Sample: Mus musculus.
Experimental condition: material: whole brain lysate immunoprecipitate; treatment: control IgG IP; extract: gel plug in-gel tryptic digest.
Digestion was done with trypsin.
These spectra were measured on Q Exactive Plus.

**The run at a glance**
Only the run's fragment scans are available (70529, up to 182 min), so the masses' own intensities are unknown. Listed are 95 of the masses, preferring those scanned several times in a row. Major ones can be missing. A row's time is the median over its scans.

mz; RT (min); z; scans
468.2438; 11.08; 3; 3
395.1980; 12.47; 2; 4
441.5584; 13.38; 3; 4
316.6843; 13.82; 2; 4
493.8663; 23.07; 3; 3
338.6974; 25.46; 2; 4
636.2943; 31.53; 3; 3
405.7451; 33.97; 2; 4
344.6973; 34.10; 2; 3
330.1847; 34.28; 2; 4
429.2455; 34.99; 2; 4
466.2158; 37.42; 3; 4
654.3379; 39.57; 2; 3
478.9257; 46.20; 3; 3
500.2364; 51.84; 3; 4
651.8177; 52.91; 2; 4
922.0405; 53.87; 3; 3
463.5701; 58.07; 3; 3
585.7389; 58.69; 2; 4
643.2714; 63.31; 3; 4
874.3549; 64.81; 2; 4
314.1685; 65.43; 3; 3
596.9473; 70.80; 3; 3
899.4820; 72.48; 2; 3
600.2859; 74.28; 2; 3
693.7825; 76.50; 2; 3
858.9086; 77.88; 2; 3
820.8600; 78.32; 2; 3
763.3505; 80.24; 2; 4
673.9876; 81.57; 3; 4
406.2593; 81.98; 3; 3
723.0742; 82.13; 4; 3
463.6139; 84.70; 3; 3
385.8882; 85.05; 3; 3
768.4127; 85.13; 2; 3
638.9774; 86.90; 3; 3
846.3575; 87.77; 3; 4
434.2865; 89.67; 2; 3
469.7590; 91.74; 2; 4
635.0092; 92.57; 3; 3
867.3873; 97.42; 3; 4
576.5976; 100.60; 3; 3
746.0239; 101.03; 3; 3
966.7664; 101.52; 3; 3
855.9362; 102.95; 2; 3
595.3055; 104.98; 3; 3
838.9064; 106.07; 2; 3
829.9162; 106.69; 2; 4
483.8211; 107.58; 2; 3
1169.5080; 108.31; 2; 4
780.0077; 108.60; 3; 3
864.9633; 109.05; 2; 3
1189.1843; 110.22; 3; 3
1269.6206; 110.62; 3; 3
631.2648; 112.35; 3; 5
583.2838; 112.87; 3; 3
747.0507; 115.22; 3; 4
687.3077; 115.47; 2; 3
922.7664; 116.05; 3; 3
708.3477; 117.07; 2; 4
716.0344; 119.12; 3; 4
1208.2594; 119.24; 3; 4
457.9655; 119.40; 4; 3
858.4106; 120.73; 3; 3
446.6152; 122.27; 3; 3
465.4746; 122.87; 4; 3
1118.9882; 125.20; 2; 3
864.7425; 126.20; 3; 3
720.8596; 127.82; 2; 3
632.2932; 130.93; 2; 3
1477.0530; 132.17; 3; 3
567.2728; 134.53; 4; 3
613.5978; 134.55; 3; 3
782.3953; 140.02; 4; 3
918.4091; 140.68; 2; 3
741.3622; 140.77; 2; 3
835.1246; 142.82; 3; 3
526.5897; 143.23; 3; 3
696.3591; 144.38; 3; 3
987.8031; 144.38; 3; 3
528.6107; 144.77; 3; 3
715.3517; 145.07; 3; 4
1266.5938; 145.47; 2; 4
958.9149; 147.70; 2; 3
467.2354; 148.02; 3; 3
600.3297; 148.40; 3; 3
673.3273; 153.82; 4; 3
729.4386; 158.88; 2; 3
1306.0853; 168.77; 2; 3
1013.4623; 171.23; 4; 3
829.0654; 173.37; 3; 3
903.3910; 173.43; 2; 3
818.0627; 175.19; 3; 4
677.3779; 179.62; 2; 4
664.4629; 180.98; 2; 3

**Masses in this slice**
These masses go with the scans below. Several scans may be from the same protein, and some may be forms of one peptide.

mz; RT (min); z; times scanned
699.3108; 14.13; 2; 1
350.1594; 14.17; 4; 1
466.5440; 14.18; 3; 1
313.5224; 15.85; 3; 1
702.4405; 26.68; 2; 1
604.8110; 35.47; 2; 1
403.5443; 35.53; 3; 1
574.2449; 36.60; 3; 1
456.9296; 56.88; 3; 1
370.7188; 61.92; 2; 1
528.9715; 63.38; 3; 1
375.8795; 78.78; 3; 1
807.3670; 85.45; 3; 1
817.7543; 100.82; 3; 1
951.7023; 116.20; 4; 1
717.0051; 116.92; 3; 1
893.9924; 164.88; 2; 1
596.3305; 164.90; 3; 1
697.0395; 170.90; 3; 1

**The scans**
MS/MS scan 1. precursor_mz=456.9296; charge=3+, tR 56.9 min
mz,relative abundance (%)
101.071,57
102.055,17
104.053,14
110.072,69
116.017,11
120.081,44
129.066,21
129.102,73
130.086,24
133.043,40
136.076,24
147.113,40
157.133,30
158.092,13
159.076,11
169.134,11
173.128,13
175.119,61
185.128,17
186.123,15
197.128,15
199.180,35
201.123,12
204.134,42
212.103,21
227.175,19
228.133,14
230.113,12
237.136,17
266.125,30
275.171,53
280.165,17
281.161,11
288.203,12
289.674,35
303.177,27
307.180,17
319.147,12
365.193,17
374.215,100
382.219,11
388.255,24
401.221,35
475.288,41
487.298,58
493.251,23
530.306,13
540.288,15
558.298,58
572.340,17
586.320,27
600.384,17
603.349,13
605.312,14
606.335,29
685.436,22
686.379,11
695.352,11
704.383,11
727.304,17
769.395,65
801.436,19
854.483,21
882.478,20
Identified fragments:
175.119,y1
303.177,y3
374.215,y4
487.298,y5
600.384,y6
558.298,b5
769.395,b7
882.478,b8
158.092,y1-17
120.081,b2-17(2+)
540.288,b5-18
530.306,a5
854.483,a8
101.071,immonium Q
Sequences that fit:
1. RVQSSPNLLAAGR (99%)
Source protein: Sorbin and SH3 domain-containing protein 2 (Sorbs2, Q3UTJ2)

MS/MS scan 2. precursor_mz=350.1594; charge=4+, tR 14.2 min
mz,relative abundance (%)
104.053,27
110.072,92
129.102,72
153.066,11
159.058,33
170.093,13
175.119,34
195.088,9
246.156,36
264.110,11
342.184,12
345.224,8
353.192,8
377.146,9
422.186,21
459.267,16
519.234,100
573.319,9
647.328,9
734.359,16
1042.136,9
Identified fragments:
175.119,y1
422.186,y3
519.234,y4
647.328,y5
734.359,y6
195.088,GH internal
353.192,HSK internal
104.053,immonium M
110.072,immonium H
Sequences that fit:
1. NMSGHHSKPC[Carbamidomethyl]SR (99%)
Source protein: Rho GTPase-activating protein 32 (Arhgap32, Q811P8)

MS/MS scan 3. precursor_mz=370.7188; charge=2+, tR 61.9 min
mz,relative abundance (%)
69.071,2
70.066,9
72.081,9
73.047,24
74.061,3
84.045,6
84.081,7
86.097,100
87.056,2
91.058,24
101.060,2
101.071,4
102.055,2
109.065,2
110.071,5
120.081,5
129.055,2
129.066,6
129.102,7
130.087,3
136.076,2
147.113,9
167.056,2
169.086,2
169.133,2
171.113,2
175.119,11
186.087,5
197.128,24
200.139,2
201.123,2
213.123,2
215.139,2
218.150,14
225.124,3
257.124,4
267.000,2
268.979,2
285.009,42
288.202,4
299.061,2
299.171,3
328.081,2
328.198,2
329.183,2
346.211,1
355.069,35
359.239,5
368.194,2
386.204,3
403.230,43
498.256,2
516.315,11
Identified fragments:
147.113,y1
218.150,y2
346.211,y3
403.230,y4
516.315,y5
225.124,b2
129.102,y1-18
130.087,y1-17
200.139,y2-18
201.123,y2-17
328.198,y3-18
329.183,y3-17
386.204,y4-17
84.045,a1
197.128,a2
171.113,LG internal
186.087,GQ internal
257.124,GQA internal
299.171,LGQ internal
84.081,immonium K-17
86.097,immonium L/I
101.071,immonium Q
Sequences that fit:
1. [Gln->pyro-Glu]-QILGQAK (99%)
Source protein: Cytochrome c oxidase subunit NDUFA4 (Ndufa4, Q62425)

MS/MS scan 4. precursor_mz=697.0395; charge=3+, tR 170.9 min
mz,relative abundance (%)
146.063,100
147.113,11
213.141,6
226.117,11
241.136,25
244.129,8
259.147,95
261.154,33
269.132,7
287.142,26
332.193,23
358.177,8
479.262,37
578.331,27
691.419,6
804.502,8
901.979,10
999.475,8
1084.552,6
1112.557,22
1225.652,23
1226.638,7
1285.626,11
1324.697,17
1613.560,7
Identified fragments:
147.113,y1
261.154,y2
332.193,y3
479.262,y4
578.331,y5
691.419,y6
804.502,y7
901.979,y16(2+)
287.142,b2
358.177,b3
1285.626,b11
244.129,y2-17
269.132,b2-18
146.063,a1
259.147,a2
Sequences that fit:
1. [Delta:H(2)C(2)]-M[Oxidation]LAEDELRDAVLLVFANK (85%)
Source protein: ADP-ribosylation factor 1 (Arf1, P84078) (or a close relative)

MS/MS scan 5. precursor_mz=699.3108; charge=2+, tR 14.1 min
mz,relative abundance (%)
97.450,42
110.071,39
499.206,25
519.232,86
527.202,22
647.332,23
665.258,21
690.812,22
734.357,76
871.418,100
The same neutral mass as scan 2, at another charge and at about the same time. Shared peaks include that scan's y4, y5 and y6.
Identified fragments:
519.232,y4
647.332,y5
734.357,y6
871.418,y7
527.202,b5
499.206,a5
110.071,immonium H
Sequences that fit:
1. NMSGHHSKPC[Carbamidomethyl]SR (90%)
Source protein: Rho GTPase-activating protein 32 (Arhgap32, Q811P8)

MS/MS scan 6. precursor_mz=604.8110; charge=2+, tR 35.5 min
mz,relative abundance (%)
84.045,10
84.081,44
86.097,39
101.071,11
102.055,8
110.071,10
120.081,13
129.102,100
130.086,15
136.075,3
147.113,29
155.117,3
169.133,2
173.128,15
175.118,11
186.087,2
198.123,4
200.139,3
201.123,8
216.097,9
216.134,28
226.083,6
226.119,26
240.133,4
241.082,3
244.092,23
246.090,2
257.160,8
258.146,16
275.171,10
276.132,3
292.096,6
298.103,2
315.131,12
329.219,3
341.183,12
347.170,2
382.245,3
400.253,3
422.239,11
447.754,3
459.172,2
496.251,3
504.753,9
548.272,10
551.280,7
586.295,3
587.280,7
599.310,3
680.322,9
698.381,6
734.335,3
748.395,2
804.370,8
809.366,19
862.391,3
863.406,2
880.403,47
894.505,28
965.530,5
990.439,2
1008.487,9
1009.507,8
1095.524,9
Identified fragments:
147.113,y1
275.171,y2
422.239,y3
551.280,y4
680.322,y5
809.366,y6
880.403,y7
1008.487,y8
504.753,y8(2+)
1095.524,y9
548.272,y9(2+)
201.123,b2
329.219,b3
400.253,b4
129.102,y1-18
130.086,y1-17
257.160,y2-18
258.146,y2-17
862.391,y7-18
382.245,b4-18
173.128,a2
459.172,AEEE internal
84.045,immonium E-18
84.081,immonium K-17
86.097,immonium L/I
101.071,immonium Q
102.055,immonium E
120.081,immonium F
Sequences that fit:
1. ISKAEEEFQK (99%)
Source protein: Amphiphysin (Amph, Q7TQF7)

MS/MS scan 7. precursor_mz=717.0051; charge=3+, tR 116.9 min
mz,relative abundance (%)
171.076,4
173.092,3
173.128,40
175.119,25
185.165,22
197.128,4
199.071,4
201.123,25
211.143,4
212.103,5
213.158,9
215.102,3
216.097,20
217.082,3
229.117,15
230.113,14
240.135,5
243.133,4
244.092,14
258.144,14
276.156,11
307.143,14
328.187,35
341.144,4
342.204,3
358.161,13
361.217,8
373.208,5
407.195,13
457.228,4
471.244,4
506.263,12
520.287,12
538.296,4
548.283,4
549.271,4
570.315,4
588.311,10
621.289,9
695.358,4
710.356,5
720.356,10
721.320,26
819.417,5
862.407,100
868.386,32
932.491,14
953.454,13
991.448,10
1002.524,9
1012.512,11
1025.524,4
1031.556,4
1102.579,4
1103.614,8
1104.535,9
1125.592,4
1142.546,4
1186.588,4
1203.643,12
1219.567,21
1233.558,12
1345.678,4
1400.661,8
Identified fragments:
276.156,y2
407.195,y3
506.263,y4
621.289,y5
720.356,y6
819.417,y7
710.356,y12(2+)
953.454,y16(2+)
244.092,b2
258.144,y2-18
216.097,a2
Sequences that fit:
1. NEDELELRESDVVDVMEK (90%)
Source protein: Sorbin and SH3 domain-containing protein 2 (Sorbs2, Q3UTJ2)

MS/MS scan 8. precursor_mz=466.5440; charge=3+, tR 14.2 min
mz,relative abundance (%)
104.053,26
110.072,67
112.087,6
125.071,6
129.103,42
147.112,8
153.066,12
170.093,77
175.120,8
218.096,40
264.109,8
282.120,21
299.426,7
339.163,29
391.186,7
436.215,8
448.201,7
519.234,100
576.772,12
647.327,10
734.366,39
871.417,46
The same neutral mass as scan 2, at another charge and at about the same time. Recurring here: scan 2's y1, y4, y5 and y6.
Identified fragments:
175.120,y1
519.234,y4
647.327,y5
734.366,y6
871.417,y7
436.215,y7(2+)
576.772,y10(2+)
264.109,b5(2+)
218.096,a2
282.120,SGH internal
104.053,immonium M
110.072,immonium H
112.087,immonium R-17
Sequences that fit:
1. NMSGHHSKPC[Carbamidomethyl]SR (99%)
Source protein: Rho GTPase-activating protein 32 (Arhgap32, Q811P8)

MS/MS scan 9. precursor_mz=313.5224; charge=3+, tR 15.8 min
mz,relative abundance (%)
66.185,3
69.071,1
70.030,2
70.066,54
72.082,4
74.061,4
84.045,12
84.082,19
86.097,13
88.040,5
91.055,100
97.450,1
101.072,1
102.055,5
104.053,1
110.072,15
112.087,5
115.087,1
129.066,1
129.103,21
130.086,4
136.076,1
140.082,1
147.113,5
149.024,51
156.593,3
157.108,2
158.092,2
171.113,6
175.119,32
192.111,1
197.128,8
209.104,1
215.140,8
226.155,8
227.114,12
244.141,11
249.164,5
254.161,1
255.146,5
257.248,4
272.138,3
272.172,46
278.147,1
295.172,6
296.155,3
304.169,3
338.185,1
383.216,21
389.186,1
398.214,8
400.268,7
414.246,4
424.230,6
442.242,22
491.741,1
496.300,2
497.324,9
Identified fragments:
175.119,y1
272.172,y2
400.268,y3
497.324,y4
249.164,y4(2+)
244.141,b2
442.242,b4
157.108,y1-18
158.092,y1-17
254.161,y2-18
255.146,y2-17
227.114,b2-17
424.230,b4-18
414.246,a4
70.066,immonium P
74.061,immonium T
84.082,immonium K-17
112.087,immonium R-17
Sequences that fit:
1. SRPTPKPR (99%)
Source protein: Rho GTPase-activating protein 44 (Arhgap44, Q5SSM3)

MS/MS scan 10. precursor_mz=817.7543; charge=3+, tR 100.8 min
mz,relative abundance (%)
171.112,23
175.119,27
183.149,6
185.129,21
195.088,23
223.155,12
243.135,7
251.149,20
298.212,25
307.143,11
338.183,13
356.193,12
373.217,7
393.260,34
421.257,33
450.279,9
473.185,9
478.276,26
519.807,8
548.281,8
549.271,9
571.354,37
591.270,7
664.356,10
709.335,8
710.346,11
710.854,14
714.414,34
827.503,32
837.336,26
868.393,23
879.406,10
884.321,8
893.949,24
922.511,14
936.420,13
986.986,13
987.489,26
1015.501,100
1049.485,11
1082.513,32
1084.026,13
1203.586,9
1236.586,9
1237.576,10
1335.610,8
Identified fragments:
175.119,y1
373.217,y3
571.354,y5
519.807,y9(2+)
893.949,y16(2+)
986.986,y17(2+)
1015.501,y18(2+)
1084.026,y19(2+)
171.112,b2
421.257,b4
478.276,b5
664.356,b6
356.193,y3-17
922.511,y8-17
393.260,a4
450.279,a5
195.088,HG internal
223.155,LH-28 internal
251.149,LH internal
987.489,y17(2+) M+1
Sequences that fit:
1. GLLHGWSQSSTEEVPRDVVPTR selected as M+1 (90%)
Source protein: Sorbin and SH3 domain-containing protein 2 (Sorbs2, Q3UTJ2)

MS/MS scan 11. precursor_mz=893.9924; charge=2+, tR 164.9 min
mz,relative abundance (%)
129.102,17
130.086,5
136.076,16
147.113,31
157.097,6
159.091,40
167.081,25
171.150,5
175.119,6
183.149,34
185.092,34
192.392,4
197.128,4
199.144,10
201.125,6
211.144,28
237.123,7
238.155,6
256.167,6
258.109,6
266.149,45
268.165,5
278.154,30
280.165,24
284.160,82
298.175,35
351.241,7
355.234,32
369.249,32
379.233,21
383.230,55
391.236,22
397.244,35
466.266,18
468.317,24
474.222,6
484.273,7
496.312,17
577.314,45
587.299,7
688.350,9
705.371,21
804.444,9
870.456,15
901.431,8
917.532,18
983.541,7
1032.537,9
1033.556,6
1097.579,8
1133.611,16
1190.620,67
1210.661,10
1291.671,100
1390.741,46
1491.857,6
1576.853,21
Identified fragments:
147.113,y1
278.154,y2
391.236,y3
577.314,y4
705.371,y5
804.444,y6
917.532,y7
1032.537,y8
1133.611,y9
1190.620,y10
1291.671,y11
1390.741,y12
1576.853,y14
211.144,b2
298.175,b3
397.244,b4
496.312,b5
870.456,b9
983.541,b10
1210.661,b12
129.102,y1-18
130.086,y1-17
688.350,y5-17
587.299,y10-17(2+)
280.165,b3-18
379.233,b4-18
183.149,a2
369.249,a4
468.317,a5
157.097,PS-28 internal
167.081,PS-18 internal
171.150,VV-28 internal
185.092,PS internal
199.144,VV internal
201.125,VT internal
266.149,PSV-18 internal
284.160,PSV internal
383.230,PSVV internal
484.273,PSVVT internal
159.091,immonium W
Sequences that fit:
1. IPSVVTGTDIVQWLMK (99%)
Source protein: Regulator of G-protein signaling 6 (Rgs6, Q9Z2H2)

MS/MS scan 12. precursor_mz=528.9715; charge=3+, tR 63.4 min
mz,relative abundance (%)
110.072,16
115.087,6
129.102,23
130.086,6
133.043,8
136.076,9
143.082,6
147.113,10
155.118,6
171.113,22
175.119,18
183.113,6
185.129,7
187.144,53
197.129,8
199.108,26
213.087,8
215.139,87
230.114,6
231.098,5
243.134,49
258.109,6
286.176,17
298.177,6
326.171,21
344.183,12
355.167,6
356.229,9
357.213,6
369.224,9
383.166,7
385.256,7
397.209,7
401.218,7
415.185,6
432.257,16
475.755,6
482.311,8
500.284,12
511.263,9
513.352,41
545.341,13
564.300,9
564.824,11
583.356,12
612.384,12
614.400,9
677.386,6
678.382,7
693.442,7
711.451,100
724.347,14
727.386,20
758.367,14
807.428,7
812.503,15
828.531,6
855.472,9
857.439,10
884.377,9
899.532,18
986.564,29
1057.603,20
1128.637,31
Identified fragments:
147.113,y1
513.352,y4
614.400,y5
711.451,y6
356.229,y6(2+)
812.503,y7
899.532,y8
986.564,y9
1057.603,y10
1128.637,y11
564.824,y11(2+)
243.134,b2
344.183,b3
129.102,y1-18
130.086,y1-17
693.442,y6-18
326.171,b3-18
215.139,a2
115.087,AA-28 internal
143.082,AA internal
171.113,TP-28 internal
185.129,IA internal
199.108,TP internal
213.087,ET-18 internal
230.114,AAS internal
231.098,ET internal
286.176,TIA internal
357.213,TIAA internal
397.209,TPTP internal
Sequences that fit:
1. IETIAASSTPTPIRK (99%)
Source protein: Arf-GAP with GTPase, ANK repeat and PH domain-containing protein 3 (Agap3, Q8VHH5)

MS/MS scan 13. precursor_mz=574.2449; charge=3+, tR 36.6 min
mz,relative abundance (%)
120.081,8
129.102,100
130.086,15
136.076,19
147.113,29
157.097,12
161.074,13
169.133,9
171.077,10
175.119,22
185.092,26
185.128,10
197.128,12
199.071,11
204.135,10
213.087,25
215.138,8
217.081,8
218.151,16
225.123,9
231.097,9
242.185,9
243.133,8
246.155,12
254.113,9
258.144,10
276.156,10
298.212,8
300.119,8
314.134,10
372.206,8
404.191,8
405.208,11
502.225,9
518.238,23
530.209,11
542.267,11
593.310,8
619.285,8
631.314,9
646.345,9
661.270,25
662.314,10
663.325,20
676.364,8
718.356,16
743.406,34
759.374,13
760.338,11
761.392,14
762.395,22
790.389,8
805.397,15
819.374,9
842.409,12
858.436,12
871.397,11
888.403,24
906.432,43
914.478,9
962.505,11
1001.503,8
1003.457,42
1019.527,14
Identified fragments:
147.113,y1
204.135,y2
405.208,y4
542.267,y5
819.374,y7
1003.457,y9
129.102,y1-18
130.086,y1-17
888.403,y8-18
161.074,a2
136.076,immonium Y
Sequences that fit:
1. GMPDTSEPSNYHNSGK (90%)
Source protein: Rho GTPase-activating protein 32 (Arhgap32, Q811P8)

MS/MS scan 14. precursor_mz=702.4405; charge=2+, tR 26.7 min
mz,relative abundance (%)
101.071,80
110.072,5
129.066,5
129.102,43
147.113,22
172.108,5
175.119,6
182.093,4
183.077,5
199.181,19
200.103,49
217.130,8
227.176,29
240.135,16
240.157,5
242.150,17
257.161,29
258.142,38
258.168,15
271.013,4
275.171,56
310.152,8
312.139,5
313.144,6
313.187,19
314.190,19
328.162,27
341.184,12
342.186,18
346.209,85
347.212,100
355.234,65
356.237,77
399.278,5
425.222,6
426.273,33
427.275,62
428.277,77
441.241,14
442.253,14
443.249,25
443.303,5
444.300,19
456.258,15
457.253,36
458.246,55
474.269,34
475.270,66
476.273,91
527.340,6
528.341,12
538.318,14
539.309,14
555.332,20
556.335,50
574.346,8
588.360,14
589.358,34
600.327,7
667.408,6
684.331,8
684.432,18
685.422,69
Identified fragments: -
Sequences that fit: unknown

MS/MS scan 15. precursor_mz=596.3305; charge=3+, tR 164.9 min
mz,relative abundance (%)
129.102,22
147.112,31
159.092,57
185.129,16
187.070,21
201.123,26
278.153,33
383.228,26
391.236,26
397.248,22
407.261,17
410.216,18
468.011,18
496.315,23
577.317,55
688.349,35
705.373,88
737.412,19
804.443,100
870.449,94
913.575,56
The same neutral mass as scan 11, at another charge and at about the same time. Recurring here: that scan's b5, b9, y1, y2, y3, y4, y5 and y6.
Identified fragments:
147.112,y1
278.153,y2
391.236,y3
577.317,y4
705.373,y5
804.443,y6
397.248,b4
496.315,b5
870.449,b9
129.102,y1-18
688.349,y5-17
737.412,b8-18
201.123,VT internal
383.228,PSVV internal
159.092,immonium W
Sequences that fit:
1. IPSVVTGTDIVQWLMK (98%)
Source protein: Regulator of G-protein signaling 6 (Rgs6, Q9Z2H2)

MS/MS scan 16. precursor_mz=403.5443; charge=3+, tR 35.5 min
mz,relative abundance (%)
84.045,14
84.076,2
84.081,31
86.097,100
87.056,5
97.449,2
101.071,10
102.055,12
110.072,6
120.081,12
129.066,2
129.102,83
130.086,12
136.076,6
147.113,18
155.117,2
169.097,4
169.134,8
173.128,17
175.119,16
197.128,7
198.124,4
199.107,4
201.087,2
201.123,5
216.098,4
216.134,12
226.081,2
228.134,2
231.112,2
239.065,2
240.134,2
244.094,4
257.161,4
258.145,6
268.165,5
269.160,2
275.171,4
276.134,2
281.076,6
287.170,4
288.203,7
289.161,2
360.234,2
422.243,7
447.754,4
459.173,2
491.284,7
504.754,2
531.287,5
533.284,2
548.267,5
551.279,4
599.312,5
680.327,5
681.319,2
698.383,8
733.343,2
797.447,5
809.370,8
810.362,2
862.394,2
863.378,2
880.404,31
The same neutral mass as scan 6, at another charge and at about the same time. Recurring here: scan 6's y2, y3, y4, y5, y6, y7, y8(2+) and y9(2+).
Identified fragments:
147.113,y1
275.171,y2
422.243,y3
551.279,y4
680.327,y5
809.370,y6
880.404,y7
504.754,y8(2+)
548.267,y9(2+)
201.123,b2
129.102,y1-18
130.086,y1-17
257.161,y2-18
258.145,y2-17
862.394,y7-18
863.378,y7-17
173.128,a2
198.124,SK-18 internal
201.087,AE internal
216.134,SK internal
269.160,SKA-18 internal
276.134,FQ internal
287.170,SKA internal
459.173,AEEE internal
84.045,immonium E-18
84.081,immonium K-17
86.097,immonium L/I
101.071,immonium Q
102.055,immonium E
120.081,immonium F
Sequences that fit:
1. ISKAEEEFQK (99%)
Source protein: Amphiphysin (Amph, Q7TQF7)

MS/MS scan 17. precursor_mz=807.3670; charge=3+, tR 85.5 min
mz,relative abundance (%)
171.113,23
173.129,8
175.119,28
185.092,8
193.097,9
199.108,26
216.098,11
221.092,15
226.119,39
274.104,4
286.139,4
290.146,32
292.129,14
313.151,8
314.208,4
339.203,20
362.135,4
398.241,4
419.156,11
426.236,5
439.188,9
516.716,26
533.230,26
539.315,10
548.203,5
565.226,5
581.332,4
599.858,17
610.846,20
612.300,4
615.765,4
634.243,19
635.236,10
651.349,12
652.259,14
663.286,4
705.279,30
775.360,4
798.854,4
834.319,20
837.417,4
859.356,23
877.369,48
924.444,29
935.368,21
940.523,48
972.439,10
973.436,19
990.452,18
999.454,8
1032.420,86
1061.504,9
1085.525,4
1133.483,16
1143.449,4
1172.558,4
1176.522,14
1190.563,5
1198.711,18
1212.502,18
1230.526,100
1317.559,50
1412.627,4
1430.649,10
Identified fragments:
175.119,y1
290.146,y2
533.230,y4
705.279,y6
834.319,y7
935.368,y8
1032.420,y9
516.716,y9(2+)
1133.483,y10
1230.526,y11
615.765,y11(2+)
1317.559,y12
1430.649,y13
216.098,b2
565.226,b5
652.259,b6
877.369,b8
990.452,b9
1190.563,b11
1212.502,y11-18
1412.627,y13-18
362.135,b3-17
419.156,b4-17
548.203,b5-17
634.243,b6-18
635.236,b6-17
859.356,b8-18
972.439,b9-18
973.436,b9-17
1085.525,b10-18
1172.558,b11-18
171.113,PT-28 internal
185.092,SP internal
193.097,YG-28 internal
199.108,PT internal
221.092,YG internal
226.119,PQ internal
274.104,GES internal
286.139,SPT internal
313.151,SPQ internal
314.208,LLS internal
339.203,PQL internal
426.236,SPQL internal
539.315,PQLLS internal
Sequences that fit:
1. QSYGESPQLLSPTPTEGDQDDR (99%)
Source protein: Isoform 4 of Actin-binding LIM protein 2 (Ablim2, Q8BL65-4) (or a close relative)

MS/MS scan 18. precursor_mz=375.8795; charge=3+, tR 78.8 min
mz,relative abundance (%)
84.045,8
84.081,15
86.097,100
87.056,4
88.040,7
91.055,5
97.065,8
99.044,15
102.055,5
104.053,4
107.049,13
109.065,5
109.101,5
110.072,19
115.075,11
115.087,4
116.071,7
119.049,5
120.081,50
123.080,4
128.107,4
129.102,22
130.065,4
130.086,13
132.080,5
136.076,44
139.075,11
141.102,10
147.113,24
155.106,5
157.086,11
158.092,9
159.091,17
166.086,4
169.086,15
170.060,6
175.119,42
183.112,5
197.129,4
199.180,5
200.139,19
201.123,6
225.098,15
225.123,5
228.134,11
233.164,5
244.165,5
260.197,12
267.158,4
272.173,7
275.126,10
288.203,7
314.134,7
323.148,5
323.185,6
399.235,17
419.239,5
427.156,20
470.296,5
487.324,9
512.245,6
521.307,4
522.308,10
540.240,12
Identified fragments:
147.113,y1
260.197,y2
487.324,y4
244.165,y4(2+)
272.173,y7(3+)
225.098,b2
427.156,b4
540.240,b5
129.102,y1-18
130.086,y1-17
470.296,y4-17
512.245,a5
84.081,immonium K-17
86.097,immonium L/I
87.056,immonium N
88.040,immonium D
110.072,immonium H
Sequences that fit:
1. SHSDIVNLIK (99%)
Source protein: Membrane-associated guanylate kinase, WW and PDZ domain-containing protein 1 (Magi1, Q6RHR9)

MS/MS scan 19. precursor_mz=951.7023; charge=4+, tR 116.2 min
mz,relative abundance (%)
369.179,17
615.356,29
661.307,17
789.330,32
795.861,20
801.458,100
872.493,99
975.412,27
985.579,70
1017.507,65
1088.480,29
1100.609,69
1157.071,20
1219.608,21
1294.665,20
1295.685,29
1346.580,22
Identified fragments: -
Sequences that fit: unknown

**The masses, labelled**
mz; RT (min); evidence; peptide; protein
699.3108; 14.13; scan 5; NMSGHHSKPC[Carbamidomethyl]SR; Arhgap32
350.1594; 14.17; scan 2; NMSGHHSKPC[Carbamidomethyl]SR; Arhgap32
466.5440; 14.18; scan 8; NMSGHHSKPC[Carbamidomethyl]SR; Arhgap32
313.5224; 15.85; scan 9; SRPTPKPR; Arhgap44
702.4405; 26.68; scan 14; unassigned; -
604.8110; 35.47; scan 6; ISKAEEEFQK; Amph
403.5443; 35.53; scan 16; ISKAEEEFQK; Amph
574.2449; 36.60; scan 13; GMPDTSEPSNYHNSGK; Arhgap32
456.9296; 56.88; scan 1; RVQSSPNLLAAGR; Sorbs2
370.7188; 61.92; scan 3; [Gln->pyro-Glu]-QILGQAK; Ndufa4
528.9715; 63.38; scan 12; IETIAASSTPTPIRK; Agap3
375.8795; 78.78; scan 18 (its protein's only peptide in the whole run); SHSDIVNLIK; Magi1 (rests on one peptide)
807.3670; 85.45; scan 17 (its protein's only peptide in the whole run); QSYGESPQLLSPTPTEGDQDDR; Ablim2 (or a close relative) (rests on one peptide)
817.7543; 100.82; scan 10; GLLHGWSQSSTEEVPRDVVPTR selected as M+1; Sorbs2
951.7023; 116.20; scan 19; unassigned; -
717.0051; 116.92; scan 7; NEDELELRESDVVDVMEK; Sorbs2
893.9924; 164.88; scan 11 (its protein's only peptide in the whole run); IPSVVTGTDIVQWLMK; Rgs6 (rests on one peptide)
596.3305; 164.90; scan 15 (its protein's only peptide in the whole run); IPSVVTGTDIVQWLMK; Rgs6 (rests on one peptide)
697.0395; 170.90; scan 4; [Delta:H(2)C(2)]-M[Oxidation]LAEDELRDAVLLVFANK; Arf1 (or a close relative)

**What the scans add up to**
- Scans 1, 7 and 10: 3 peptides of Sorbin and SH3 domain-containing protein 2 (Sorbs2, Q3UTJ2). These scans cover residues 24-36, 568-589 and 1136-1153 of its 1180 residues.
- Scans 2, 5, 8 and 13: 2 peptides of Rho GTPase-activating protein 32 (Arhgap32, Q811P8). These scans cover residues 1546-1557 and 1913-1928 of its 2089 residues.